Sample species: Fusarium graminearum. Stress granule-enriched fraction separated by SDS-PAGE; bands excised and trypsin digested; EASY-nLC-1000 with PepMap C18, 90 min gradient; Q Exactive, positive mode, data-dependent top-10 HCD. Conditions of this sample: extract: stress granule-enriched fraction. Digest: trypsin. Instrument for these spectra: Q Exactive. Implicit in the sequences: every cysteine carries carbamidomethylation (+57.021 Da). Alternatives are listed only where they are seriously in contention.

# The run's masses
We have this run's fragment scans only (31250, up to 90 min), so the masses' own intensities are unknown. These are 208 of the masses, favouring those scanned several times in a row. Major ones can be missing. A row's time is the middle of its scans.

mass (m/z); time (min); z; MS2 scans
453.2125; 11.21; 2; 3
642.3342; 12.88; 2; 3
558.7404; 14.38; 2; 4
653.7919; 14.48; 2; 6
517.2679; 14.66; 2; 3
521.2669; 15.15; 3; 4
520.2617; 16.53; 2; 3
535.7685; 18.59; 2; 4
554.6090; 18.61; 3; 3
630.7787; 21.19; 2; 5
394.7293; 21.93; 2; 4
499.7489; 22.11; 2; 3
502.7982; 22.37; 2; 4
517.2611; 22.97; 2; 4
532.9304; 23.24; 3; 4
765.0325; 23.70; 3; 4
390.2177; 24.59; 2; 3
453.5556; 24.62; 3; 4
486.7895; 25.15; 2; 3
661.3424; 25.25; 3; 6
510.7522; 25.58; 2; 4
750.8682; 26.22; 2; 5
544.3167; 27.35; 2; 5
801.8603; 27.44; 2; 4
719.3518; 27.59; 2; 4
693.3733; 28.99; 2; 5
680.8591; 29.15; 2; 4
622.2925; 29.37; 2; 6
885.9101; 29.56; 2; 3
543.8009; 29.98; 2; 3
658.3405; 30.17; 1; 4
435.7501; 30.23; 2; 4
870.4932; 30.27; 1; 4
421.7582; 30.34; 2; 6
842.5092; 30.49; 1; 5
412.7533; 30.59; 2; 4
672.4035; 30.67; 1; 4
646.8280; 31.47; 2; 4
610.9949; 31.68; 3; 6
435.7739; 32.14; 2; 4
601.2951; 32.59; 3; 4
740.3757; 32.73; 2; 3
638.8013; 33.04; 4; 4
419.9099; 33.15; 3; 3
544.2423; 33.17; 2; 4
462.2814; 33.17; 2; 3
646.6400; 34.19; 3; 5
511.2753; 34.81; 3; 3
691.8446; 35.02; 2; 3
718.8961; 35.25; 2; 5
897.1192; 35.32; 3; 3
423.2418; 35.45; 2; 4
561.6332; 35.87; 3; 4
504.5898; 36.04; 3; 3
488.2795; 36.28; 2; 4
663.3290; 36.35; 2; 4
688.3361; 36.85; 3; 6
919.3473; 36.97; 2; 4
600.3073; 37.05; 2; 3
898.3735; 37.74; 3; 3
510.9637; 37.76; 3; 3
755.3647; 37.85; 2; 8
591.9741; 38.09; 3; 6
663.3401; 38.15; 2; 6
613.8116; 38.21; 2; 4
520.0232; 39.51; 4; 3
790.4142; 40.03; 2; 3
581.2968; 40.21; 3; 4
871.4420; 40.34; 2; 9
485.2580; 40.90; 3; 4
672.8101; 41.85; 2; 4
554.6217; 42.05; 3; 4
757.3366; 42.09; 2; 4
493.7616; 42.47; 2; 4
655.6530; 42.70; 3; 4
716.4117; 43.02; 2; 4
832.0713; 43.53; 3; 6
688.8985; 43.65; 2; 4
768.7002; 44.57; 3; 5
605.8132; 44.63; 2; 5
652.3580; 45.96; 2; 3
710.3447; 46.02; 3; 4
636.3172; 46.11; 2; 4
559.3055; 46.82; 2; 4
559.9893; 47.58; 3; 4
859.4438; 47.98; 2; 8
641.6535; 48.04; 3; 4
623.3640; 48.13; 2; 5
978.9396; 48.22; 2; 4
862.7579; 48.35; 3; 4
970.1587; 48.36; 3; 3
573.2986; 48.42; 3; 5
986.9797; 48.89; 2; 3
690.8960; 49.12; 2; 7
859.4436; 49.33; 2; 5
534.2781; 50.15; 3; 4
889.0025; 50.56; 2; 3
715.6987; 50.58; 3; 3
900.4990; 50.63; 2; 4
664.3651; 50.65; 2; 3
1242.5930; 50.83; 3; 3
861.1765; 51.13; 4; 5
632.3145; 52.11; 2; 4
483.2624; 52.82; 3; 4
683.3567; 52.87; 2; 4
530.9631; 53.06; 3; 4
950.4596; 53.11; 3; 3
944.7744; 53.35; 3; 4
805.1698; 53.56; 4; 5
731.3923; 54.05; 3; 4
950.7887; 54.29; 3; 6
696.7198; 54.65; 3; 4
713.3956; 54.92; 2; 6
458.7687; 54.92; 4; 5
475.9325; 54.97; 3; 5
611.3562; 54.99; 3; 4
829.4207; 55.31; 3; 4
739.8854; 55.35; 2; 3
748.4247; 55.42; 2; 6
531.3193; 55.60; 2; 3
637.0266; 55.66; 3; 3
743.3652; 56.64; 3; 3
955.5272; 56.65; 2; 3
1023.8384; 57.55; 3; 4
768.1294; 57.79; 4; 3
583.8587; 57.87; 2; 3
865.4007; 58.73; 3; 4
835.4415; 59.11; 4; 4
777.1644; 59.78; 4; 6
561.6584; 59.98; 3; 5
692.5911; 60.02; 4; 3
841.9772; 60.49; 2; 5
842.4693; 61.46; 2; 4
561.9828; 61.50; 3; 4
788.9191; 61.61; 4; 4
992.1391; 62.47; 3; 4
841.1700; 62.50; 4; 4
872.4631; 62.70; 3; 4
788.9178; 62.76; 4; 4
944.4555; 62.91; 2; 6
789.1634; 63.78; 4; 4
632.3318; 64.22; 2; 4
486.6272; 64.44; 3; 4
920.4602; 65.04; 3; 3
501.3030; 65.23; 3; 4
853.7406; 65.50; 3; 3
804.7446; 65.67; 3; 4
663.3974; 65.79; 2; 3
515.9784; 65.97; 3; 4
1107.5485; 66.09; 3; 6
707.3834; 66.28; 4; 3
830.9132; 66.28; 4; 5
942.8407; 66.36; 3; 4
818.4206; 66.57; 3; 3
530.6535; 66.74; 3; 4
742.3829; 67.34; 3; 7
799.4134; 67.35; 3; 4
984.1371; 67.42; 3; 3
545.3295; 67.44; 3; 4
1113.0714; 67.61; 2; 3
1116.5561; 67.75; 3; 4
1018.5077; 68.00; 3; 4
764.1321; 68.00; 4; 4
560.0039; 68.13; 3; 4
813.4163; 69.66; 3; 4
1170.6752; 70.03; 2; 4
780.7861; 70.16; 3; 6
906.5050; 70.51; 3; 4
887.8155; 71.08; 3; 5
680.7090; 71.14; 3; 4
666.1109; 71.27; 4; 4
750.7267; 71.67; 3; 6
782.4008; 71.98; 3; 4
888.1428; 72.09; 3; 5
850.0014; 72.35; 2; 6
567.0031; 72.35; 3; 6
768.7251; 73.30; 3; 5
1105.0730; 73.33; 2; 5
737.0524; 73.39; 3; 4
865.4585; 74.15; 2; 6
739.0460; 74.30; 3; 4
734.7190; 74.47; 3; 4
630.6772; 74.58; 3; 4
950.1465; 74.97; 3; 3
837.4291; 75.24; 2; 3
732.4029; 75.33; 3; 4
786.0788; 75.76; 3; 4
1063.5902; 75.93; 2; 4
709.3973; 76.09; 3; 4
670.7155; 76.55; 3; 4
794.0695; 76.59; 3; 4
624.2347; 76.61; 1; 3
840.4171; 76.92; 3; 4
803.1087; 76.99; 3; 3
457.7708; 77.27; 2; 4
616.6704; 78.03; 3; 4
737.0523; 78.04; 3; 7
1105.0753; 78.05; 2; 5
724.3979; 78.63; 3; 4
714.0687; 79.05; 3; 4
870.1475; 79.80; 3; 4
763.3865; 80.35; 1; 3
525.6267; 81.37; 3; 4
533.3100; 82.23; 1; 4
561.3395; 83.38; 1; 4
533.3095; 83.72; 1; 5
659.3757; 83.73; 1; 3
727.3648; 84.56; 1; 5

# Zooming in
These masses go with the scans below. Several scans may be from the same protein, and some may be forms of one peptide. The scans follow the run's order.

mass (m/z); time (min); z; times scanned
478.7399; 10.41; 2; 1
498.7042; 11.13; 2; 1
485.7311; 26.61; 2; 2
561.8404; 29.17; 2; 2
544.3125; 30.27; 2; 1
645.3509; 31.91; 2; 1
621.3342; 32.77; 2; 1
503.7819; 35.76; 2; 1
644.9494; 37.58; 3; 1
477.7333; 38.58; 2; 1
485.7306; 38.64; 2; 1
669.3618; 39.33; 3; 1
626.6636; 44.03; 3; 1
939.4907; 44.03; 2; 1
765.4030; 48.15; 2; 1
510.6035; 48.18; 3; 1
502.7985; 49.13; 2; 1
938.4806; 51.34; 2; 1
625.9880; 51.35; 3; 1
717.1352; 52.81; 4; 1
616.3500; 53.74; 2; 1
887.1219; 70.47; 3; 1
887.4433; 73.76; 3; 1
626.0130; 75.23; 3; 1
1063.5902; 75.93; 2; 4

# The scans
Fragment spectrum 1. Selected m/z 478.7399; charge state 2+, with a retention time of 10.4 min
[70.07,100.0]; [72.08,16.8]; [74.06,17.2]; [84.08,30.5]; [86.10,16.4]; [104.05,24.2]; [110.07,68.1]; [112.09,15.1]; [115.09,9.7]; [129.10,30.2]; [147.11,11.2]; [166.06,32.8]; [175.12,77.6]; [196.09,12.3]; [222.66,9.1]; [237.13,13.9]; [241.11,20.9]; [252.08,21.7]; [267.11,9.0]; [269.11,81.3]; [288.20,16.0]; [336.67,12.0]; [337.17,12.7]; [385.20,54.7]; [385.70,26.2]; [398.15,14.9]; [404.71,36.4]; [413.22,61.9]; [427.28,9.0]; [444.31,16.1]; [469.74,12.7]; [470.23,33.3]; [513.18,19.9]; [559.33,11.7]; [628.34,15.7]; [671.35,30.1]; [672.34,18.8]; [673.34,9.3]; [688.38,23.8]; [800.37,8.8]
Likeliest peptide: MHEDIRR (very high)
Source protein: Very-long-chain 3-oxoacyl-CoA reductase (FUG_LOCUS18774, A0A2H3GMC4, Gibberella zeae)
Ions assigned:
ion	m/z
y1 +R	175.12
y3 +IR	444.31
y4 +D	559.33
y5 +E	688.38
y6 2+ +H	413.22
b2 +MH	269.11
b3 +E	398.15
b4 +D	513.18
y3-NH3	427.28
y5-NH3	671.35
y6-NH3 2+	404.71
a2	241.11
prec-H2O 2+	469.74
prec-NH3 2+	470.23
int. HE	267.11
L/I immonium	86.10
M immonium	104.05
H immonium	110.07
R-NH3 immonium	112.09

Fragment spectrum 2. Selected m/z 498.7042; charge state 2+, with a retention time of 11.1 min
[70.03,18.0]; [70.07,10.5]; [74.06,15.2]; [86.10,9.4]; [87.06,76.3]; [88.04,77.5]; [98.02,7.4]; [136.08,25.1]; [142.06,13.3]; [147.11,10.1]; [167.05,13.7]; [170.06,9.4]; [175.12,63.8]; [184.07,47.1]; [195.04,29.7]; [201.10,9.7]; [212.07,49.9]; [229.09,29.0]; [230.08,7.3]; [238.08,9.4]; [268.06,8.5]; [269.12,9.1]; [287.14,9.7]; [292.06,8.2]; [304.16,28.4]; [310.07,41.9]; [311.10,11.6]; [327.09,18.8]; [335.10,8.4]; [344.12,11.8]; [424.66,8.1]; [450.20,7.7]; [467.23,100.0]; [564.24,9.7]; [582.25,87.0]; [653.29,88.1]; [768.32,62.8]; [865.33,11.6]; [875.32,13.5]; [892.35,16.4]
Likeliest peptide: NNDADYER (very high)
Source protein: Very-long-chain 3-oxoacyl-CoA reductase (FUG_LOCUS18774, A0A2H3GMC4, Gibberella zeae)
Ions assigned:
ion	m/z
y1 +R	175.12
y2 +E	304.16
y3 +Y	467.23
y4 +D	582.25
y5 +A	653.29
y6 +D	768.32
b2 +NN	229.09
b3 +D	344.12
y2-NH3	287.14
y3-NH3	450.20
y4-H2O	564.24
y7-NH3	865.33
b2-NH3	212.07
b3-NH3	327.09
a1	87.06
a2	201.10
int. ND	230.08
D immonium	88.04
Y immonium	136.08

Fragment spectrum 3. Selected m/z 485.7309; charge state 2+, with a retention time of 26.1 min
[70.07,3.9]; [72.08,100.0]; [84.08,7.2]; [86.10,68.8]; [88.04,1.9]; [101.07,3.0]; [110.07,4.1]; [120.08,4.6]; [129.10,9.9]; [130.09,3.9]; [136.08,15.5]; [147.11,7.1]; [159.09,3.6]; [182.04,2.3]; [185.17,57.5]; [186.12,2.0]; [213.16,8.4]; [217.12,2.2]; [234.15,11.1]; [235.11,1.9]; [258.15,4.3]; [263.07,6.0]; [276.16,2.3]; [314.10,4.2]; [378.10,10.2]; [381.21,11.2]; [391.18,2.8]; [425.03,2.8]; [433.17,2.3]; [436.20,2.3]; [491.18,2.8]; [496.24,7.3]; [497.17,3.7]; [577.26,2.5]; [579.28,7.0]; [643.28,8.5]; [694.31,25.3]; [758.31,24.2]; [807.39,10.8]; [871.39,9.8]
Likeliest peptide: VLDM[+15.9949]DFSK (very high)
Source protein: Very-long-chain 3-oxoacyl-CoA reductase (FUG_LOCUS18774, A0A2H3GMC4, Gibberella zeae)
Ions assigned:
ion	m/z
y1 +K	147.11
y2 +S	234.15
y3 +F	381.21
y4 +D	496.24
y5 +M[+15.9949]	643.28
y6 +D	758.31
y7 +L	871.39
y7 2+	436.20
b2 +VL	213.16
y1-H2O	129.10
y1-NH3	130.09
y2-NH3	217.12
y5-CH4SO	579.28
y6-CH4SO	694.31
y7-CH4SO	807.39
a2	185.17
int. FS	235.11
int. DM[+15.9949]	263.07
int. DM[+15.9949]D	378.10
int. LDM[+15.9949]D	491.18
int. M[+15.9949]DFS	497.17
V immonium	72.08
K-NH3 immonium	84.08
L/I immonium	86.10
D immonium	88.04
F immonium	120.08

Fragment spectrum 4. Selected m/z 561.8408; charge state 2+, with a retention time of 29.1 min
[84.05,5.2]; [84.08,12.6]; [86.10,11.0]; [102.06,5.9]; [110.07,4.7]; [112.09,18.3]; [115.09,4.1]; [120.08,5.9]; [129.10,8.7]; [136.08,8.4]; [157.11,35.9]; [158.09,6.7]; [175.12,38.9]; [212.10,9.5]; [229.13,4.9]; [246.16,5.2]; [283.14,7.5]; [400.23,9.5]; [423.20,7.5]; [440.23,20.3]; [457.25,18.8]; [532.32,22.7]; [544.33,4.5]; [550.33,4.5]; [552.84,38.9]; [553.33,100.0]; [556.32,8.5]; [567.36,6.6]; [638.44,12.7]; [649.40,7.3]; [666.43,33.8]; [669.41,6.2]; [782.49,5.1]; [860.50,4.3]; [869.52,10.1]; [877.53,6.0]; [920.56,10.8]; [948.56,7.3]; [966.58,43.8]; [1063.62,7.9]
Likeliest peptide: RPSLLVPNAR (very high)
Source protein: Very-long-chain 3-oxoacyl-CoA reductase (FUG_LOCUS18774, A0A2H3GMC4, Gibberella zeae)
Ions assigned:
ion	m/z
y1 +R	175.12
y2 +A	246.16
y4 +PN	457.25
y5 +V	556.32
y6 +L	669.41
y7 +L	782.49
y8 +S	869.52
y9 +P	966.58
b5	567.36
b6 +V	666.43
b8 +PN	877.53
b9 +A	948.56
y1-H2O	157.11
y1-NH3	158.09
y2-NH3	229.13
y4-NH3	440.23
b5-NH3	550.33
b6-NH3	649.40
b8-NH3	860.50
a6	638.44
prec-H2O 2+	552.84
prec-NH3 2+	553.33
int. PN	212.10
int. PNA	283.14
L/I immonium	86.10
R-NH3 immonium	112.09

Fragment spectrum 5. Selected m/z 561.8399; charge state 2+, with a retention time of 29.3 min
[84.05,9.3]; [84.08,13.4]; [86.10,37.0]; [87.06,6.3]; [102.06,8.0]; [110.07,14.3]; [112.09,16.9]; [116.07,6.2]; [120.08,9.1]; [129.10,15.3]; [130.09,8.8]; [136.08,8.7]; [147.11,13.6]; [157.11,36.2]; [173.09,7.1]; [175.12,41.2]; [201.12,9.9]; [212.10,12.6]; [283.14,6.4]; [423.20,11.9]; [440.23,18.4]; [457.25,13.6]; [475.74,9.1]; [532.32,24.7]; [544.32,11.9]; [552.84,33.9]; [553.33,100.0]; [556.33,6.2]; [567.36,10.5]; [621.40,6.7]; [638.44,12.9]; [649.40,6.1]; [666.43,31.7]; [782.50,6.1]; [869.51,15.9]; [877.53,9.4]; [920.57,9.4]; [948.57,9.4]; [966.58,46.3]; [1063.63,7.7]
Same precursor as scan 4 and at about the same time. Recurring here: that scan's b8, b9, y1, y4, y5, y7, y8 and y9.
Likeliest peptide: RPSLLVPNAR (very high)
Source protein: Very-long-chain 3-oxoacyl-CoA reductase (FUG_LOCUS18774, A0A2H3GMC4, Gibberella zeae)
Ions assigned:
ion	m/z
y1 +R	175.12
y4 +PNA	457.25
y5 +V	556.33
y7 +LL	782.50
y8 +S	869.51
y9 +P	966.58
b5	567.36
b6 +V	666.43
b8 +PN	877.53
b9 +A	948.57
y1-H2O	157.11
y4-NH3	440.23
b6-NH3	649.40
a6	638.44
a9	920.57
prec-H2O 2+	552.84
prec-NH3 2+	553.33
int. SL	201.12
int. PN	212.10
int. PNA	283.14
L/I immonium	86.10
N immonium	87.06
R-NH3 immonium	112.09

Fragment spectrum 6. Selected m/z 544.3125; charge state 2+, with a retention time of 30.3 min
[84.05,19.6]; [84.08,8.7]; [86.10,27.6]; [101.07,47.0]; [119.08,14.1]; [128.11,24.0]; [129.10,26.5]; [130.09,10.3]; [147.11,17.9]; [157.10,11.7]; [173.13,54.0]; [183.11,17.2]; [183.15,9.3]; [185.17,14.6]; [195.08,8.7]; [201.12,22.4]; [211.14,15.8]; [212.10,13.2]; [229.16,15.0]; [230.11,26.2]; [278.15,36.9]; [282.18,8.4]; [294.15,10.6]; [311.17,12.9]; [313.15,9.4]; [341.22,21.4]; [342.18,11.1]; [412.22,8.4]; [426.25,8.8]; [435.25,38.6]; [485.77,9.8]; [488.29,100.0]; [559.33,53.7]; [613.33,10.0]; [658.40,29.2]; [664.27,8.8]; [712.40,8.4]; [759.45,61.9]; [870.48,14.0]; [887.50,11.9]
Likeliest peptide: VTQTVAPIMK (very high)
Source protein: Very-long-chain 3-oxoacyl-CoA reductase (FUG_LOCUS18774, A0A2H3GMC4, Gibberella zeae)
Ions assigned:
ion	m/z
y1 +K	147.11
y2 +M	278.15
y4 +PI	488.29
y5 +A	559.33
y6 +V	658.40
y7 +T	759.45
y8 +Q	887.50
b2 +VT	201.12
y1-H2O	129.10
y1-NH3	130.09
y8-NH3	870.48
y8-H2O 2+	435.25
y9-H2O 2+	485.77
b2-H2O	183.11
b3-H2O	311.17
b4-H2O	412.22
a2	173.13
int. PI-CO	183.15
int. PI	211.14
int. TQ-H2O	212.10
int. TQ	230.11
int. API	282.18
int. PIM	342.18
Q-NH3 immonium	84.05
K-NH3 immonium	84.08
L/I immonium	86.10
Q immonium	101.07

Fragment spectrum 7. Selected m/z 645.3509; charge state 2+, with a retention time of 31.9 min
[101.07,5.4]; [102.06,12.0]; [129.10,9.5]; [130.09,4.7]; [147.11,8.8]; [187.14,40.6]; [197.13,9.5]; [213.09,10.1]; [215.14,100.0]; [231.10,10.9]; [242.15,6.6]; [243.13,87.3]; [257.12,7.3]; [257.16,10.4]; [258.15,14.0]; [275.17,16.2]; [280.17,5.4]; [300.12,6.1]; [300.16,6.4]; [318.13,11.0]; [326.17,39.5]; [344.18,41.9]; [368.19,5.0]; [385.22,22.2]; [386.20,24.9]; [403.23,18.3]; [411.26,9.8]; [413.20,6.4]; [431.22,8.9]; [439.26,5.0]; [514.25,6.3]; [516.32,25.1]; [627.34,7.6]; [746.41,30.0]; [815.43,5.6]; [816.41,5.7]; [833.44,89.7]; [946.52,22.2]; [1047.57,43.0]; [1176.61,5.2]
Likeliest peptide: LETLSTEIQQK (very high)
Source protein: Very-long-chain 3-oxoacyl-CoA reductase (FUG_LOCUS18774, A0A2H3GMC4, Gibberella zeae)
Ions assigned:
ion	m/z
y1 +K	147.11
y2 +Q	275.17
y3 +Q	403.23
y4 +I	516.32
y6 +TE	746.41
y7 +S	833.44
y8 +L	946.52
y9 +T	1047.57
y10 +E	1176.61
b2 +LE	243.13
b3 +T	344.18
y1-H2O	129.10
y1-NH3	130.09
y2-H2O	257.16
y2-NH3	258.15
y3-H2O	385.22
y3-NH3	386.20
y7-H2O	815.43
y7-NH3	816.41
b3-H2O	326.17
b4-H2O	439.26
b6-H2O	627.34
a2	215.14
int. ET-H2O	213.09
int. ET	231.10
int. IQ	242.15
int. QQ	257.12
int. STE-H2O	300.12
int. STE	318.13
int. ETLS	431.22
Q immonium	101.07
E immonium	102.06

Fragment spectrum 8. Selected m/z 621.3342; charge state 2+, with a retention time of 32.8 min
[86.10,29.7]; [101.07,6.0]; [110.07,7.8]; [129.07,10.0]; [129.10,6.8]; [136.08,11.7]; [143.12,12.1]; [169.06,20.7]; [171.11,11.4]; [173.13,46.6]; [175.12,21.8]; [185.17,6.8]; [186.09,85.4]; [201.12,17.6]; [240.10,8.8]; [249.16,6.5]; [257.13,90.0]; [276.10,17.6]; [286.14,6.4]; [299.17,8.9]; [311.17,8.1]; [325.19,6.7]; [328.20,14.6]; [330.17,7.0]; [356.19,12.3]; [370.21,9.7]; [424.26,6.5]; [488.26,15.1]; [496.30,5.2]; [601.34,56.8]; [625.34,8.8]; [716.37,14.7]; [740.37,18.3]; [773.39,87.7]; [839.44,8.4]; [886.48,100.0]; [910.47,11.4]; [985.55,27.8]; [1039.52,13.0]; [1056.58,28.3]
Likeliest peptide: GQAVLGDLGQQR (very high)
Source protein: Peptidase C45 hydrolase domain-containing protein (FUG_LOCUS477700, A0A4E9EI20, Gibberella zeae)
Ions assigned:
ion	m/z
y1 +R	175.12
y4 +GQQ	488.26
y5 +L	601.34
y6 +D	716.37
y7 +G	773.39
y8 +L	886.48
y9 +V	985.55
y10 +A	1056.58
b2 +GQ	186.09
b3 +A	257.13
b4 +V	356.19
b2-NH3	169.06
b3-NH3	240.10
a4	328.20
int. AV-CO	143.12
int. AV	171.11
int. QAV	299.17
L/I immonium	86.10
Q immonium	101.07

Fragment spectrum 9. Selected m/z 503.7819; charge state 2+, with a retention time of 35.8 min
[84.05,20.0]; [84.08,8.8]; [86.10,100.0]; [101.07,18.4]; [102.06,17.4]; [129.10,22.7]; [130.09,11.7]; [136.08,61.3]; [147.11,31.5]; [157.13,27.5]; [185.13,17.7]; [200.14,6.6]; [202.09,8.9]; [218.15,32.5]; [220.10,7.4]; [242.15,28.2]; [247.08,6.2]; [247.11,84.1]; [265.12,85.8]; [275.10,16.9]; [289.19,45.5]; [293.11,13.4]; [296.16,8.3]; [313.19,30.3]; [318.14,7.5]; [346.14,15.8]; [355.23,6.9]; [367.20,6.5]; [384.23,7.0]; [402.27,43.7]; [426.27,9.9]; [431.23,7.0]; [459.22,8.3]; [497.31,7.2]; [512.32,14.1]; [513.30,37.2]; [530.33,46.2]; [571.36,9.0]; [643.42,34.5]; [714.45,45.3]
Likeliest peptide: EYALQLAAK (very high)
Source protein: Very-long-chain 3-oxoacyl-CoA reductase (FUG_LOCUS18774, A0A2H3GMC4, Gibberella zeae)
Ions assigned:
ion	m/z
y1 +K	147.11
y2 +A	218.15
y3 +A	289.19
y4 +L	402.27
y5 +Q	530.33
y6 +L	643.42
y7 +A	714.45
b2 +EY	293.11
y1-H2O	129.10
y1-NH3	130.09
y2-H2O	200.14
y5-NH3	513.30
b2-H2O	275.10
b3-H2O	346.14
b4-H2O	459.22
a1	102.06
a2	265.12
int. AL-CO	157.13
int. AL	185.13
int. LQ	242.15
int. ALQ	313.19
int. LQL	355.23
int. QLAA	384.23
int. ALQL	426.27
E-H2O immonium	84.05
K-NH3 immonium	84.08
L/I immonium	86.10
Q immonium	101.07
Y immonium	136.08

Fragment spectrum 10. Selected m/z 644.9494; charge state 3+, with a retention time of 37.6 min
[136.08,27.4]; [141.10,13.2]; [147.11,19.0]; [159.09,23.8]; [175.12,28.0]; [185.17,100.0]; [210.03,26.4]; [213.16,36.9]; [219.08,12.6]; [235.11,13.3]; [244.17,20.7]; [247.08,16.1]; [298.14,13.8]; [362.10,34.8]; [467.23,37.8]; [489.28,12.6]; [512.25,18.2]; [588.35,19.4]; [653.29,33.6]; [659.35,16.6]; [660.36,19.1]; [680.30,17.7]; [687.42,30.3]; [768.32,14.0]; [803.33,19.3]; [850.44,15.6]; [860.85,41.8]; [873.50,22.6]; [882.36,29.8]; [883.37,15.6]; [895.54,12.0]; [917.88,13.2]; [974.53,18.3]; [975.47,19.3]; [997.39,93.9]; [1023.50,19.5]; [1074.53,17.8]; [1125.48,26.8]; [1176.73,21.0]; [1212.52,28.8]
Compared with scan 2, this peptide measures about 936.43 Da heavier. Recurring here: that scan's y1, y3, y5 and y6.
Likeliest peptide: VLDMDFSKN[+0.9840]NDADYER (high); or VLDMDFSKNN[+0.9840]DADYER (very low)
The fragments leave the site open.
Source protein: Very-long-chain 3-oxoacyl-CoA reductase (FUG_LOCUS18774, A0A2H3GMC4, Gibberella zeae)
Ions assigned for the leading candidate:
ion	m/z
y1 +R	175.12
y3 +YE	467.23
y5 +AD	653.29
y6 +D	768.32
y7 +N	882.36
y8 +N[+0.9840]	997.39
y9 +K	1125.48
y10 +S	1212.52
y11 2+ +F	680.30
y13 2+ +MD	803.33
y14 2+ +D	860.85
b2 +VL	213.16
a2	185.17
int. DM-CO	219.08
int. FS	235.11
int. DM	247.08
int. DMD	362.10
Y immonium	136.08

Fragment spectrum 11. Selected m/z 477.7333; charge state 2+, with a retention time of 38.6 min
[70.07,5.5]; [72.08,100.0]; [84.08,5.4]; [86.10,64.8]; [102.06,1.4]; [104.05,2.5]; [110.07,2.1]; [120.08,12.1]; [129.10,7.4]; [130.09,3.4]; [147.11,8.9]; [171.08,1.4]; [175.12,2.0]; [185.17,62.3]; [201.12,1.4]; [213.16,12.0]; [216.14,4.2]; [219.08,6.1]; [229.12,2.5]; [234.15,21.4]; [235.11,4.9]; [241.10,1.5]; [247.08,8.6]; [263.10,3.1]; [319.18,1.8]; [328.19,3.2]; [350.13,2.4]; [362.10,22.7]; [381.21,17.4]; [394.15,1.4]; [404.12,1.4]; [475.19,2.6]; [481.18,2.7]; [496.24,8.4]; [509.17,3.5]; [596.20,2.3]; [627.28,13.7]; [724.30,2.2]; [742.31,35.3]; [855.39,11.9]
Relative to scan 3, the neutral mass is about 16.00 Da lighter. The peaks in common include scan 3's b2, y1, y2, y3 and y4. Moved by the same mass: scan 3's y5 to 627.28, y6 to 742.31, y7 to 855.39.
Likeliest peptide: VLDMDFSK (very high)
Source protein: Very-long-chain 3-oxoacyl-CoA reductase (FUG_LOCUS18774, A0A2H3GMC4, Gibberella zeae)
Ions assigned:
ion	m/z
y1 +K	147.11
y2 +S	234.15
y3 +F	381.21
y4 +D	496.24
y5 +M	627.28
y6 +D	742.31
y7 +L	855.39
b2 +VL	213.16
b3 +D	328.19
y1-H2O	129.10
y1-NH3	130.09
y2-H2O	216.14
y6-H2O	724.30
a2	185.17
int. LD-CO	201.12
int. DM-CO	219.08
int. LD	229.12
int. FS	235.11
int. DM	247.08
int. DF	263.10
int. DFS	350.13
int. DMD	362.10
int. MDF	394.15
int. LDMD	475.19
int. MDFS	481.18
int. DMDF	509.17
V immonium	72.08
K-NH3 immonium	84.08
L/I immonium	86.10
M immonium	104.05
F immonium	120.08

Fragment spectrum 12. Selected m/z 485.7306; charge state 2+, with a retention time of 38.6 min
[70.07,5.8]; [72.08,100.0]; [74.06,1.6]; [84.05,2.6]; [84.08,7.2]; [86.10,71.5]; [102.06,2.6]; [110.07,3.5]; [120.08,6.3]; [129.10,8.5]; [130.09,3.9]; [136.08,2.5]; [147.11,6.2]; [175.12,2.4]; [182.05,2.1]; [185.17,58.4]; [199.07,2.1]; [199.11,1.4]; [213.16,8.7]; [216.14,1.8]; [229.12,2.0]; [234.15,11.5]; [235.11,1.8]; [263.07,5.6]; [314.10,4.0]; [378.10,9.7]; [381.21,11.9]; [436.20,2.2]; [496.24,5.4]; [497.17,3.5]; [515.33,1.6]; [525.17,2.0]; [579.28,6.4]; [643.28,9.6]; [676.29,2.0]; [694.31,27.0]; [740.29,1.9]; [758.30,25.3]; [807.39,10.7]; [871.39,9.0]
The same precursor as scan 3, but 13 min later. Recurring here: scan 3's y1, y2, y3, y4, y5, y6, y7 and y7 2+.
Likeliest peptide: VLDM[+15.9949]DFSK (very high)
Source protein: Very-long-chain 3-oxoacyl-CoA reductase (FUG_LOCUS18774, A0A2H3GMC4, Gibberella zeae)
Ions assigned:
ion	m/z
y1 +K	147.11
y2 +S	234.15
y3 +F	381.21
y4 +D	496.24
y5 +M[+15.9949]	643.28
y6 +D	758.30
y7 +L	871.39
y7 2+	436.20
b2 +VL	213.16
y1-H2O	129.10
y1-NH3	130.09
y2-H2O	216.14
y5-CH4SO	579.28
y6-CH4SO	694.31
y6-H2O	740.29
y7-CH4SO	807.39
a2	185.17
int. LD	229.12
int. FS	235.11
int. DM[+15.9949]	263.07
int. DM[+15.9949]D	378.10
int. M[+15.9949]DFS	497.17
int. DM[+15.9949]DF	525.17
V immonium	72.08
K-NH3 immonium	84.08
L/I immonium	86.10
F immonium	120.08

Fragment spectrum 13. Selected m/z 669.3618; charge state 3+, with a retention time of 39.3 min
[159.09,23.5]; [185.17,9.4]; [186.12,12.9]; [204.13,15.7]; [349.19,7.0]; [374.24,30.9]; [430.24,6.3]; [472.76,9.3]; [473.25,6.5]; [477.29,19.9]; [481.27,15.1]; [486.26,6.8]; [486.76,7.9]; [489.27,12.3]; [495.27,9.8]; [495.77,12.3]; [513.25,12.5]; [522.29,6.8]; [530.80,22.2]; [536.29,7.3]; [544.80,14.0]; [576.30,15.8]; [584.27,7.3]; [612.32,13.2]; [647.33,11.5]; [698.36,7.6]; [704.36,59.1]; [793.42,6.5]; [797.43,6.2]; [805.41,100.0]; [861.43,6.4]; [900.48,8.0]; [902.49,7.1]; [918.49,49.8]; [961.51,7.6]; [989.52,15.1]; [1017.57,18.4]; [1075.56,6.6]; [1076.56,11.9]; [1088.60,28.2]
Likeliest peptide: KYGKPGTWAVITGASDGLGK (very high)
Source protein: Very-long-chain 3-oxoacyl-CoA reductase (FUG_LOCUS18774, A0A2H3GMC4, Gibberella zeae)
Ions assigned:
ion	m/z
y2 +GK	204.13
y4 +GL	374.24
y5 +D	489.27
y6 +S	576.30
y7 +A	647.33
y8 +G	704.36
y9 +T	805.41
y11 +VI	1017.57
b3 +KYG	349.19
b4 +K	477.29
b8	918.49
b9 +A	989.52
b9 2+	495.27
b10 +V	1088.60
b10 2+	544.80
y2-H2O	186.12
b8-H2O	900.48
b9-H2O 2+	486.26
b9-NH3 2+	486.76
b10-NH3 2+	536.29
int. PGTWA	513.25
int. PGTWAV	612.32
W immonium	159.09

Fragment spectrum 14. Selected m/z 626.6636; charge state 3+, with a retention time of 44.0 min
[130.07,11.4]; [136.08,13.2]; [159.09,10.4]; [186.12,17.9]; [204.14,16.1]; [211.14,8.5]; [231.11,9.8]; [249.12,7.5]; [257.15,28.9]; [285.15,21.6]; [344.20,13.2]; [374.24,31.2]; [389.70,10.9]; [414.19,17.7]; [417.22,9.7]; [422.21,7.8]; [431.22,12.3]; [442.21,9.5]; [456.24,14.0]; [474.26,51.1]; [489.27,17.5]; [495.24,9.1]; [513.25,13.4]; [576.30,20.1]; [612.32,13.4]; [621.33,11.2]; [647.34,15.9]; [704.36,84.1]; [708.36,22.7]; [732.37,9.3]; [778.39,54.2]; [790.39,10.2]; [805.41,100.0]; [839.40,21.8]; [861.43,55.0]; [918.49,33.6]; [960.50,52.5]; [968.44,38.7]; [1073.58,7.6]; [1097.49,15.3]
Compared with scan 13, the neutral mass is about 128.09 Da lighter. Shared peaks include that scan's y2, y4, y5, y6, y7, y8 and y9. Shifted by that mass, divided by the ion's charge: scan 13's b8 to 790.39 (b7 here), b9 to 861.43 (b8 here), b9 2+ to 431.22 (b8 2+ here), b10 to 960.50 (b9 here).
Likeliest peptide: YGKPGTWAVITGASDGLGK (very high)
Source protein: Very-long-chain 3-oxoacyl-CoA reductase (FUG_LOCUS18774, A0A2H3GMC4, Gibberella zeae)
Ions assigned:
ion	m/z
y2 +GK	204.14
y4 +GL	374.24
y5 +D	489.27
y6 +S	576.30
y7 +A	647.34
y8 +G	704.36
y9 +T	805.41
y10 +I	918.49
b7	790.39
b8 +A	861.43
b8 2+	431.22
b9 +V	960.50
b10 +I	1073.58
y2-H2O	186.12
y15-NH3 2+	708.36
b8-H2O 2+	422.21
int. PGTW	442.21
int. PGTWA	513.25
int. PGTWAV	612.32
Y immonium	136.08
W immonium	159.09

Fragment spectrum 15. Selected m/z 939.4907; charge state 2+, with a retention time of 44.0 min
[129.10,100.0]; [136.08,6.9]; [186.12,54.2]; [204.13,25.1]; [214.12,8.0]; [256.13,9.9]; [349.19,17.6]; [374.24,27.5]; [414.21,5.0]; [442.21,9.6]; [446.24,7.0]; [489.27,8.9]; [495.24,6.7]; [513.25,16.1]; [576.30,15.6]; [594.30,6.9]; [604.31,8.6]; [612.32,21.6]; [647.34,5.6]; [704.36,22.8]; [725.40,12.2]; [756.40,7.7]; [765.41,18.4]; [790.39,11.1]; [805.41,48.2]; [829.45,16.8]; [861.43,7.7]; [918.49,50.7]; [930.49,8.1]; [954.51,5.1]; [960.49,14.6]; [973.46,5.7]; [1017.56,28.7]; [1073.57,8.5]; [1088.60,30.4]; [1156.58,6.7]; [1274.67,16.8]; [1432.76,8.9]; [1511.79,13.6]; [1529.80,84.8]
Same neutral mass as scan 14, in a different charge state and at about the same time. Shared peaks include that scan's y2, y4, y5, y6, y7, y8, y9 and y10.
Likeliest peptide: YGKPGTWAVITGASDGLGK (very high)
Source protein: Very-long-chain 3-oxoacyl-CoA reductase (FUG_LOCUS18774, A0A2H3GMC4, Gibberella zeae)
Ions assigned:
ion	m/z
y2 +GK	204.13
y4 +GL	374.24
y5 +D	489.27
y6 +S	576.30
y7 +A	647.34
y8 +G	704.36
y9 +T	805.41
y10 +I	918.49
y11 +V	1017.56
y12 +A	1088.60
y13 +W	1274.67
y15 +GT	1432.76
y16 +P	1529.80
y16 2+	765.41
y17 2+ +K	829.45
b3 +YGK	349.19
b4 +P	446.24
b6 +GT	604.31
b7 +W	790.39
b8 +A	861.43
b9 +V	960.49
b10 +I	1073.57
y1-H2O	129.10
y2-H2O	186.12
y16-H2O	1511.79
y16-H2O 2+	756.40
prec-H2O 2+	930.49
int. PGT	256.13
int. PGTW	442.21
int. PGTWA	513.25
int. PGTWAV	612.32
Y immonium	136.08

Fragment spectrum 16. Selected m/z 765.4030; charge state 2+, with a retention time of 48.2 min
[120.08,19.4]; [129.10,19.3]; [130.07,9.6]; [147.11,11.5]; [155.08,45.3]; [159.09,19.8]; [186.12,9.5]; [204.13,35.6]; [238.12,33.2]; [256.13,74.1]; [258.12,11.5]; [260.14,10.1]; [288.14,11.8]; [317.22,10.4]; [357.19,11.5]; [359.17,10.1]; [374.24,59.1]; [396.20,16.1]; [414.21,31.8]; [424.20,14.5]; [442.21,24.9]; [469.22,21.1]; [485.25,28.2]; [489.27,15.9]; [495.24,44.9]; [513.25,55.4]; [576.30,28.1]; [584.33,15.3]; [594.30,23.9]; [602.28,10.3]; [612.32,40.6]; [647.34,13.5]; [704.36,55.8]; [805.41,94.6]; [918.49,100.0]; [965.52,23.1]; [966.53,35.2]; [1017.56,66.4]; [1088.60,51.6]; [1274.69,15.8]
Against scan 15, the neutral mass is about 348.18 Da lighter. Recurring here: that scan's y6, y7, y8, y9, y10, y11, y12 and y13. Moved by the same mass: scan 15's b6 to 256.13 (b3 here), b7 to 442.21 (b4 here), b8 to 513.25 (b5 here), b9 to 612.32 (b6 here).
Likeliest peptide: PGTWAVITGASDGLGK (very high)
Source protein: Very-long-chain 3-oxoacyl-CoA reductase (FUG_LOCUS18774, A0A2H3GMC4, Gibberella zeae)
Ions assigned:
ion	m/z
y1 +K	147.11
y2 +G	204.13
y3 +L	317.22
y4 +G	374.24
y5 +D	489.27
y6 +S	576.30
y7 +A	647.34
y8 +G	704.36
y9 +T	805.41
y10 +I	918.49
y11 +V	1017.56
y12 +A	1088.60
y13 +W	1274.69
b2 +PG	155.08
b3 +T	256.13
b4 +W	442.21
b5 +A	513.25
b6 +V	612.32
y1-H2O	129.10
y2-H2O	186.12
b3-H2O	238.12
b4-H2O	424.20
b5-H2O	495.24
b6-H2O	594.30
a4	414.21
a5	485.25
int. WA	258.12
int. TW-CO	260.14
int. TW	288.14
int. WAV	357.19
int. TWA	359.17
W immonium	159.09

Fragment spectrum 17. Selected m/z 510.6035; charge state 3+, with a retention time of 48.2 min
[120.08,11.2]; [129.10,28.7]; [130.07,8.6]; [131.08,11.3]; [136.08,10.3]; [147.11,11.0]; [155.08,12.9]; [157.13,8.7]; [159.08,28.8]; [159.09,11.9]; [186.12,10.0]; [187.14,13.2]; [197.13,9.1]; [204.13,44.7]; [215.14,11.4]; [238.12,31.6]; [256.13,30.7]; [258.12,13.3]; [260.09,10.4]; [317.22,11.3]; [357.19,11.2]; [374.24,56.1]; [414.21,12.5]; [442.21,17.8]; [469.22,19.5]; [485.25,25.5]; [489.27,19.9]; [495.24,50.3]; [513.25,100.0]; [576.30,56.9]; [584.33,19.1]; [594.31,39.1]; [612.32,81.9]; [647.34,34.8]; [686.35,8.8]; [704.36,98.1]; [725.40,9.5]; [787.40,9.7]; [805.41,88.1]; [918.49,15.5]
The same neutral mass as scan 16, at another charge and at about the same time. Shared peaks include scan 16's y3, y4, y5, y6, y7, y8, y9 and y10.
Likeliest peptide: PGTWAVITGASDGLGK (very high)
Source protein: Very-long-chain 3-oxoacyl-CoA reductase (FUG_LOCUS18774, A0A2H3GMC4, Gibberella zeae)
Ions assigned:
ion	m/z
y1 +K	147.11
y2 +G	204.13
y3 +L	317.22
y4 +G	374.24
y5 +D	489.27
y6 +S	576.30
y7 +A	647.34
y8 +G	704.36
y9 +T	805.41
y10 +I	918.49
b2 +PG	155.08
b3 +T	256.13
b4 +W	442.21
b5 +A	513.25
b6 +V	612.32
b7 +I	725.40
y1-H2O	129.10
y2-H2O	186.12
y8-H2O	686.35
y9-H2O	787.40
b3-H2O	238.12
b5-H2O	495.24
b6-H2O	594.31
a4	414.21
a5	485.25
int. GT-CO	131.08
int. GT	159.08
int. IT-CO	187.14
int. IT-H2O	197.13
int. IT	215.14
int. WA	258.12
int. SDG	260.09
int. WAV	357.19
W immonium	159.09

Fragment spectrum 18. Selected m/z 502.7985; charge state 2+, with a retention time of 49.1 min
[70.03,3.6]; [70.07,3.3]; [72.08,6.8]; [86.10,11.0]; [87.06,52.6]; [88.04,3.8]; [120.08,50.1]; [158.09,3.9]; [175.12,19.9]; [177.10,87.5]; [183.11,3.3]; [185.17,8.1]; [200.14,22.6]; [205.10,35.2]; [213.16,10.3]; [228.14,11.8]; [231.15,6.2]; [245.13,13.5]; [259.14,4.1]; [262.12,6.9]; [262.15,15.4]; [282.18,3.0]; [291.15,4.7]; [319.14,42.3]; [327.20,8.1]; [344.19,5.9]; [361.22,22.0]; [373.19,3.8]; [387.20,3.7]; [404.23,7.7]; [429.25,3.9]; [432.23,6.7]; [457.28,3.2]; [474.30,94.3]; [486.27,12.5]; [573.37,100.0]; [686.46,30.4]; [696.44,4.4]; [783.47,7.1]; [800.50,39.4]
Likeliest peptide: GFNLVLVSR (very high)
Source protein: Very-long-chain 3-oxoacyl-CoA reductase (FUG_LOCUS18774, A0A2H3GMC4, Gibberella zeae)
Ions assigned:
ion	m/z
y1 +R	175.12
y2 +S	262.15
y3 +V	361.22
y4 +L	474.30
y5 +V	573.37
y6 +L	686.46
y7 +N	800.50
b2 +GF	205.10
b3 +N	319.14
b4 +L	432.23
y1-NH3	158.09
y2-NH3	245.13
y3-NH3	344.19
y4-NH3	457.28
y7-NH3	783.47
a2	177.10
a3	291.15
a4	404.23
int. LV-CO	185.17
int. NL-CO	200.14
int. LV	213.16
int. NL	228.14
int. FN	262.12
int. NLV	327.20
V immonium	72.08
L/I immonium	86.10
N immonium	87.06
F immonium	120.08

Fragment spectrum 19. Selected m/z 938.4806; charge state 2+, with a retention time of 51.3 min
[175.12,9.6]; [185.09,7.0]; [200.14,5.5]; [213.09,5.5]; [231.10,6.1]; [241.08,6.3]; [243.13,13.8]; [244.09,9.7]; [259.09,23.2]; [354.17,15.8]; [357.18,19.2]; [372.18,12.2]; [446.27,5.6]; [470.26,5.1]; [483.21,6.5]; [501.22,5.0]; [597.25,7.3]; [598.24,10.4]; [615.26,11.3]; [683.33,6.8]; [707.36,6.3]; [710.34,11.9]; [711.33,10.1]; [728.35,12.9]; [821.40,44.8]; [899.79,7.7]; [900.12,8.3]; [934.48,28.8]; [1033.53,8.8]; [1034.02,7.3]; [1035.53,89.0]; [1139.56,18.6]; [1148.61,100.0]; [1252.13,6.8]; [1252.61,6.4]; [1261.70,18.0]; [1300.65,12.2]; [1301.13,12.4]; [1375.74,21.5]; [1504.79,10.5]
Likeliest peptide: EELENIITINCTGTLR (very high)
Source protein: Very-long-chain 3-oxoacyl-CoA reductase (FUG_LOCUS18774, A0A2H3GMC4, Gibberella zeae)
Ions assigned:
ion	m/z
y1 +R	175.12
y4 +GTL	446.27
y6 +CT	707.36
y7 +N	821.40
y8 +I	934.48
y9 +T	1035.53
y10 +I	1148.61
y11 +I	1261.70
y12 +N	1375.74
y13 +E	1504.79
b2 +EE	259.09
b3 +L	372.18
b4 +E	501.22
b5 +N	615.26
b6 +I	728.35
b2-H2O	241.08
b3-H2O	354.17
b4-H2O	483.21
b5-H2O	597.25
b5-NH3	598.24
b6-H2O	710.34
a2	231.10
int. EL	243.13
int. EN	244.09
int. LEN	357.18
int. LENI	470.26

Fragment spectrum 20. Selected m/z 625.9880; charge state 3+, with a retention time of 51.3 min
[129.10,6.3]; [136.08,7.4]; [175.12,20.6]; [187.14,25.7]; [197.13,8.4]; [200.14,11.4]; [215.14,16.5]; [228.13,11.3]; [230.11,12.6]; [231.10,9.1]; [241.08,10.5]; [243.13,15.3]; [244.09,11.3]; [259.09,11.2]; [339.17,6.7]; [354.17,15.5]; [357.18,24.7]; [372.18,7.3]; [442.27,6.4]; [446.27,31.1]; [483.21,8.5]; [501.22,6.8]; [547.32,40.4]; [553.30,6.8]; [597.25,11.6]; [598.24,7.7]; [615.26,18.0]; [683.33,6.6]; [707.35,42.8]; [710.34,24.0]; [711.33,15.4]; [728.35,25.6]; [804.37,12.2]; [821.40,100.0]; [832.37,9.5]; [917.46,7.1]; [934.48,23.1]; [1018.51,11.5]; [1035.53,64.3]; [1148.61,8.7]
The same neutral mass as scan 19, in a different charge state and at about the same time. Shared peaks include scan 19's b6, y1, y4, y6, y7, y8, y9 and y10.
Likeliest peptide: EELENIITINCTGTLR (very high)
Source protein: Very-long-chain 3-oxoacyl-CoA reductase (FUG_LOCUS18774, A0A2H3GMC4, Gibberella zeae)
Ions assigned:
ion	m/z
y1 +R	175.12
y4 +GTL	446.27
y5 +T	547.32
y6 +C	707.35
y7 +N	821.40
y8 +I	934.48
y9 +T	1035.53
y10 +I	1148.61
b2 +EE	259.09
b3 +L	372.18
b4 +E	501.22
b5 +N	615.26
b6 +I	728.35
y7-NH3	804.37
y8-NH3	917.46
y9-NH3	1018.51
b2-H2O	241.08
b3-H2O	354.17
b4-H2O	483.21
b5-H2O	597.25
b5-NH3	598.24
b6-H2O	710.34
a2	231.10
int. IT-CO	187.14
int. IT-H2O	197.13
int. NI-CO	200.14
int. IT	215.14
int. NI	228.13
int. EL	243.13
int. EN	244.09
int. LEN-H2O	339.17
int. LEN	357.18
int. NIIT	442.27

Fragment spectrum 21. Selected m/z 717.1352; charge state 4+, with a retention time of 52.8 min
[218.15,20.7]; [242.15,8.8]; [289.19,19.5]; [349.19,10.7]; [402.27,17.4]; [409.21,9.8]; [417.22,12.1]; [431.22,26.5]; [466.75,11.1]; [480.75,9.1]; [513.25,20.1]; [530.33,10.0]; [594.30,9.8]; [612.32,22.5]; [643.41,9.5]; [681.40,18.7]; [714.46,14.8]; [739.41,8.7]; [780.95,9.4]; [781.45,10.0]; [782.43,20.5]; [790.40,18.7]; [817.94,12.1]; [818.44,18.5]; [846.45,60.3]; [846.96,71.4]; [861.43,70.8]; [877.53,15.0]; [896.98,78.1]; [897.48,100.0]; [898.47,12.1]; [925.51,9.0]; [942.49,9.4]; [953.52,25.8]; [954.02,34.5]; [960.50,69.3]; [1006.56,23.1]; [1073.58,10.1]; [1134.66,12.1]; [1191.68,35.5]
Compared with scan 14, this peptide measures about 987.54 Da heavier. The peaks in common include scan 14's b7, b8, b8 2+, b9 and b10. Moved by the same mass: that scan's y2 to 1191.68 (y11 here).
Likeliest peptide: YGKPGTWAVITGASDGLGKEYALQLAAK (very high)
Source protein: Very-long-chain 3-oxoacyl-CoA reductase (FUG_LOCUS18774, A0A2H3GMC4, Gibberella zeae)
Ions assigned:
ion	m/z
y2 +AK	218.15
y3 +A	289.19
y4 +L	402.27
y5 +Q	530.33
y6 +L	643.41
y7 +A	714.46
y9 +EY	1006.56
y10 +K	1134.66
y11 +G	1191.68
y13 2+ +GL	681.40
y15 2+ +SD	782.43
y16 2+ +A	817.94
y17 2+ +G	846.45
y18 2+ +T	896.98
y19 2+ +I	953.52
b3 +YGK	349.19
b7	790.40
b8 +A	861.43
b8 2+	431.22
b9 +V	960.50
b9 2+	480.75
b10 +I	1073.58
b9-H2O	942.49
int. LQ	242.15
int. PGTWA	513.25
int. PGTWAV	612.32
y16 2+ M+1	818.44
y17 2+ M+1	846.96
y18 2+ M+1	897.48
y19 2+ M+1	954.02

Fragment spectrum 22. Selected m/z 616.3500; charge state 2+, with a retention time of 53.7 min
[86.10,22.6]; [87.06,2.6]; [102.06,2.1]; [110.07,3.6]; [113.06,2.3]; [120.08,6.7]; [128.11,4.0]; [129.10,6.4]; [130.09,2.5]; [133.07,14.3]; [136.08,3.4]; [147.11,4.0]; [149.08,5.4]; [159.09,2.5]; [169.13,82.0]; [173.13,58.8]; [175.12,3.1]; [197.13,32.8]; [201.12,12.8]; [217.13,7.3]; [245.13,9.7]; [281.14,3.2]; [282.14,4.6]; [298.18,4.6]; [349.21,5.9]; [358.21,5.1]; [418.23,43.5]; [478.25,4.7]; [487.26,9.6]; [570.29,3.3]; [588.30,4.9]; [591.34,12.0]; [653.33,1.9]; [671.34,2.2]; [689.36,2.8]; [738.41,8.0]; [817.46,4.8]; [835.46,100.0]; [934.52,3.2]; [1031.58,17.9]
Likeliest peptide: SIPVPFLETTK (very high)
Source protein: Very-long-chain 3-oxoacyl-CoA reductase (FUG_LOCUS18774, A0A2H3GMC4, Gibberella zeae)
Ions assigned:
ion	m/z
y1 +K	147.11
y3 +TT	349.21
y4 +E	478.25
y5 +L	591.34
y6 +F	738.41
y7 +P	835.46
y7 2+	418.23
y8 +V	934.52
y9 +P	1031.58
b2 +SI	201.12
b3 +P	298.18
y1-H2O	129.10
y1-NH3	130.09
y7-H2O	817.46
a2	173.13
int. PV-CO	169.13
int. PV	197.13
int. PF-CO	217.13
int. PF	245.13
int. PFL	358.21
int. PFLE	487.26
int. PFLET	588.30
int. PFLETT	689.36
L/I immonium	86.10
E immonium	102.06
F immonium	120.08

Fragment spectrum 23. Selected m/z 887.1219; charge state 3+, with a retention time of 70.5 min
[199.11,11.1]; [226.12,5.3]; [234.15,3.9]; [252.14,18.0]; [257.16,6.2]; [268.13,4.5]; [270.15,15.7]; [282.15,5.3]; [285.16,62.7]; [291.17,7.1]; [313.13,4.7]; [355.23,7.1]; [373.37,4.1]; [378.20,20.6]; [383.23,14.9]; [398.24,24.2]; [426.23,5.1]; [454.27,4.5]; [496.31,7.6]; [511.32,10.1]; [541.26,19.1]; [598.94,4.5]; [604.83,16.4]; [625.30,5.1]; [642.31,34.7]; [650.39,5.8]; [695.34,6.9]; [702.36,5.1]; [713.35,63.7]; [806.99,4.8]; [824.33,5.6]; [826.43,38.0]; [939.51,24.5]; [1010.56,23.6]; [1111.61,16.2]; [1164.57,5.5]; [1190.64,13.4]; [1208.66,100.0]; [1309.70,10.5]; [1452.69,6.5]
Likeliest peptide: NGLILTM[+15.9949]GSFGGWTPTALLATYSGSK (very high)
Source protein: Very-long-chain 3-oxoacyl-CoA reductase (FUG_LOCUS18774, A0A2H3GMC4, Gibberella zeae)
Ions assigned:
ion	m/z
y2 +SK	234.15
y3 +G	291.17
y4 +S	378.20
y5 +Y	541.26
y6 +T	642.31
y7 +A	713.35
y8 +L	826.43
y9 +L	939.51
y10 +A	1010.56
y11 +T	1111.61
y12 +P	1208.66
y12 2+	604.83
y13 +T	1309.70
b3 +NGL	285.16
b4 +I	398.24
b5 +L	511.32
b12	1164.57
y7-H2O	695.34
y12-H2O	1190.64
b3-NH3	268.13
a3	257.16
int. TP	199.11
int. PTA-H2O	252.14
int. PTA	270.15
int. PTAL	383.23
int. PTALL	496.31

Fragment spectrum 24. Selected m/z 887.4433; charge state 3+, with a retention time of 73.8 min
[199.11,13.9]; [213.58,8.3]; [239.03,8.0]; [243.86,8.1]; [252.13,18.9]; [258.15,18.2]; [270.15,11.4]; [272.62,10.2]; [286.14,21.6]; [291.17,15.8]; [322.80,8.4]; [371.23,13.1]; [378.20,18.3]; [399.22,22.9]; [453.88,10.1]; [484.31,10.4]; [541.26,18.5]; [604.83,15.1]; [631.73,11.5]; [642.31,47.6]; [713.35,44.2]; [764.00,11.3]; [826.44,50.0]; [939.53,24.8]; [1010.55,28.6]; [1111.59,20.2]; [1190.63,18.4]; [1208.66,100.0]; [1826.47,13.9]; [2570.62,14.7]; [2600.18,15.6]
Against scan 23, this peptide measures about 0.96 Da heavier. Shared peaks include that scan's y6, y7, y8, y9, y10, y11, y12 and y12 2+.
Likeliest peptide: N[+0.9840]GLILTM[+15.9949]GSFGGWTPTALLATYSGSK (high)
Source protein: Very-long-chain 3-oxoacyl-CoA reductase (FUG_LOCUS18774, A0A2H3GMC4, Gibberella zeae)
Ions assigned:
ion	m/z
y3 +GSK	291.17
y4 +S	378.20
y5 +Y	541.26
y6 +T	642.31
y7 +A	713.35
y8 +L	826.44
y9 +L	939.53
y10 +A	1010.55
y11 +T	1111.59
y12 +P	1208.66
y12 2+	604.83
b3 +N[+0.9840]GL	286.14
b4 +I	399.22
y12-H2O	1190.63
a3	258.15
a4	371.23
int. TP	199.11
int. PTA-H2O	252.13
int. PTA	270.15

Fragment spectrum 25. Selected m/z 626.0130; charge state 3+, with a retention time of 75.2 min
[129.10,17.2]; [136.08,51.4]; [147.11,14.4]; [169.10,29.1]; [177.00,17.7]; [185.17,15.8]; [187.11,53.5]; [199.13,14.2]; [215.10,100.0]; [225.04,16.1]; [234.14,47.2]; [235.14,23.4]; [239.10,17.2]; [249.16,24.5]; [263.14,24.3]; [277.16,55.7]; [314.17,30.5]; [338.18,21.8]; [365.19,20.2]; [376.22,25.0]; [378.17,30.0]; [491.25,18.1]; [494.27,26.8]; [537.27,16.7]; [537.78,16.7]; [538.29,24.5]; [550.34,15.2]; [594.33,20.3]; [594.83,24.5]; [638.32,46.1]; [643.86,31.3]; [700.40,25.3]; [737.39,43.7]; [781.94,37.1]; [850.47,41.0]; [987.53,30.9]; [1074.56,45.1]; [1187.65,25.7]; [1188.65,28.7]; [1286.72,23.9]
Likeliest peptide: VDVYLVLSHLVTTAMSK (very high)
Source protein: Very-long-chain 3-oxoacyl-CoA reductase (FUG_LOCUS18774, A0A2H3GMC4, Gibberella zeae)
Ions assigned:
ion	m/z
y1 +K	147.11
y2 +S	234.14
y3 +M	365.19
y5 +TA	537.27
y6 +T	638.32
y7 +V	737.39
y8 +L	850.47
y9 +H	987.53
y9 2+	494.27
y10 +S	1074.56
y10 2+	537.78
y11 +L	1187.65
y11 2+	594.33
y12 +V	1286.72
y12 2+	643.86
y13 2+ +L	700.40
y14 2+ +Y	781.94
b2 +VD	215.10
b3 +V	314.17
y1-H2O	129.10
a2	187.11
int. VY-CO	235.14
int. YL-CO	249.16
int. VY	263.14
int. YL	277.16
int. LSH	338.18
int. VYL	376.22
int. DVY	378.17
int. DVYL	491.25
Y immonium	136.08
y11 M+1	1188.65

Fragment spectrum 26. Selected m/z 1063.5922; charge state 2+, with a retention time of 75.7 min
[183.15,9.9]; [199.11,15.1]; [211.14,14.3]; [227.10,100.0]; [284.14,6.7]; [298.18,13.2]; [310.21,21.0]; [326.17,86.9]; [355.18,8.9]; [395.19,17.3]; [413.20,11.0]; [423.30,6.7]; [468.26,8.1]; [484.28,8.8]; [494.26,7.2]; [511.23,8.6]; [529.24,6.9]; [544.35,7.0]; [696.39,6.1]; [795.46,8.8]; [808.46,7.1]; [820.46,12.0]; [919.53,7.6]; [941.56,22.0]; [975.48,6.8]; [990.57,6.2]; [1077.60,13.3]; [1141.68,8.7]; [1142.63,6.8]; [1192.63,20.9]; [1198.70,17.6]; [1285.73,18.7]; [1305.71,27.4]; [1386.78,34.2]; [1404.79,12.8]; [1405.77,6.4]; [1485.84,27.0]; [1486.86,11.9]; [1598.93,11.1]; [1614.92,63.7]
Likeliest peptide: no peptide assigned

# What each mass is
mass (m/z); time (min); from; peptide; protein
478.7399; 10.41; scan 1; MHEDIRR; Very-long-chain 3-oxoacyl-CoA reductase (A0A2H3GMC4)
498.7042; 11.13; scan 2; NNDADYER; Very-long-chain 3-oxoacyl-CoA reductase (A0A2H3GMC4)
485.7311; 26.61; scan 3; VLDM[+15.9949]DFSK; Very-long-chain 3-oxoacyl-CoA reductase (A0A2H3GMC4)
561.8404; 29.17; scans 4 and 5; RPSLLVPNAR; Very-long-chain 3-oxoacyl-CoA reductase (A0A2H3GMC4)
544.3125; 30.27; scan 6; VTQTVAPIMK; Very-long-chain 3-oxoacyl-CoA reductase (A0A2H3GMC4)
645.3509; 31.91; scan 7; LETLSTEIQQK; Very-long-chain 3-oxoacyl-CoA reductase (A0A2H3GMC4)
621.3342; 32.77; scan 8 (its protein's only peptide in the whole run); GQAVLGDLGQQR; Peptidase C45 hydrolase domain-containing protein (A0A4E9EI20) (rests on one peptide)
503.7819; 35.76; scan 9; EYALQLAAK; Very-long-chain 3-oxoacyl-CoA reductase (A0A2H3GMC4)
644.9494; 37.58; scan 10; VLDMDFSKN[+0.9840]NDADYER (site uncertain); Very-long-chain 3-oxoacyl-CoA reductase (A0A2H3GMC4)
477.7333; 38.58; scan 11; VLDMDFSK; Very-long-chain 3-oxoacyl-CoA reductase (A0A2H3GMC4)
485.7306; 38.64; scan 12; VLDM[+15.9949]DFSK; Very-long-chain 3-oxoacyl-CoA reductase (A0A2H3GMC4)
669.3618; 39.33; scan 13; KYGKPGTWAVITGASDGLGK; Very-long-chain 3-oxoacyl-CoA reductase (A0A2H3GMC4)
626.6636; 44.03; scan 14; YGKPGTWAVITGASDGLGK; Very-long-chain 3-oxoacyl-CoA reductase (A0A2H3GMC4)
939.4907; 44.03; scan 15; YGKPGTWAVITGASDGLGK; Very-long-chain 3-oxoacyl-CoA reductase (A0A2H3GMC4)
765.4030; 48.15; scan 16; PGTWAVITGASDGLGK; Very-long-chain 3-oxoacyl-CoA reductase (A0A2H3GMC4)
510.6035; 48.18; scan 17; PGTWAVITGASDGLGK; Very-long-chain 3-oxoacyl-CoA reductase (A0A2H3GMC4)
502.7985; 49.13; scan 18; GFNLVLVSR; Very-long-chain 3-oxoacyl-CoA reductase (A0A2H3GMC4)
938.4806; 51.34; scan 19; EELENIITINCTGTLR; Very-long-chain 3-oxoacyl-CoA reductase (A0A2H3GMC4)
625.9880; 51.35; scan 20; EELENIITINCTGTLR; Very-long-chain 3-oxoacyl-CoA reductase (A0A2H3GMC4)
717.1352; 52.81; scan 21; YGKPGTWAVITGASDGLGKEYALQLAAK; Very-long-chain 3-oxoacyl-CoA reductase (A0A2H3GMC4)
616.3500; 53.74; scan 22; SIPVPFLETTK; Very-long-chain 3-oxoacyl-CoA reductase (A0A2H3GMC4)
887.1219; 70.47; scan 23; NGLILTM[+15.9949]GSFGGWTPTALLATYSGSK; Very-long-chain 3-oxoacyl-CoA reductase (A0A2H3GMC4)
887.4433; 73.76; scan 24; N[+0.9840]GLILTM[+15.9949]GSFGGWTPTALLATYSGSK; Very-long-chain 3-oxoacyl-CoA reductase (A0A2H3GMC4)
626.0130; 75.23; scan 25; VDVYLVLSHLVTTAMSK; Very-long-chain 3-oxoacyl-CoA reductase (A0A2H3GMC4)
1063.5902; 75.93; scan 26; unknown; -

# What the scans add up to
- Scans 1, 2, 3, 4, 5, 6, 7, 9, 10, 11, 12, 13, 14, 15, 16, 17, 18, 19, 20, 21, 22, 23, 24 and 25: 17 peptides of Very-long-chain 3-oxoacyl-CoA reductase (FUG_LOCUS18774, A0A2H3GMC4, Gibberella zeae). These scans cover residues 51-88, 93-103, 113-128, 150-186, 190-215, 234-250, 253-262 and 315-321 of its 334 residues.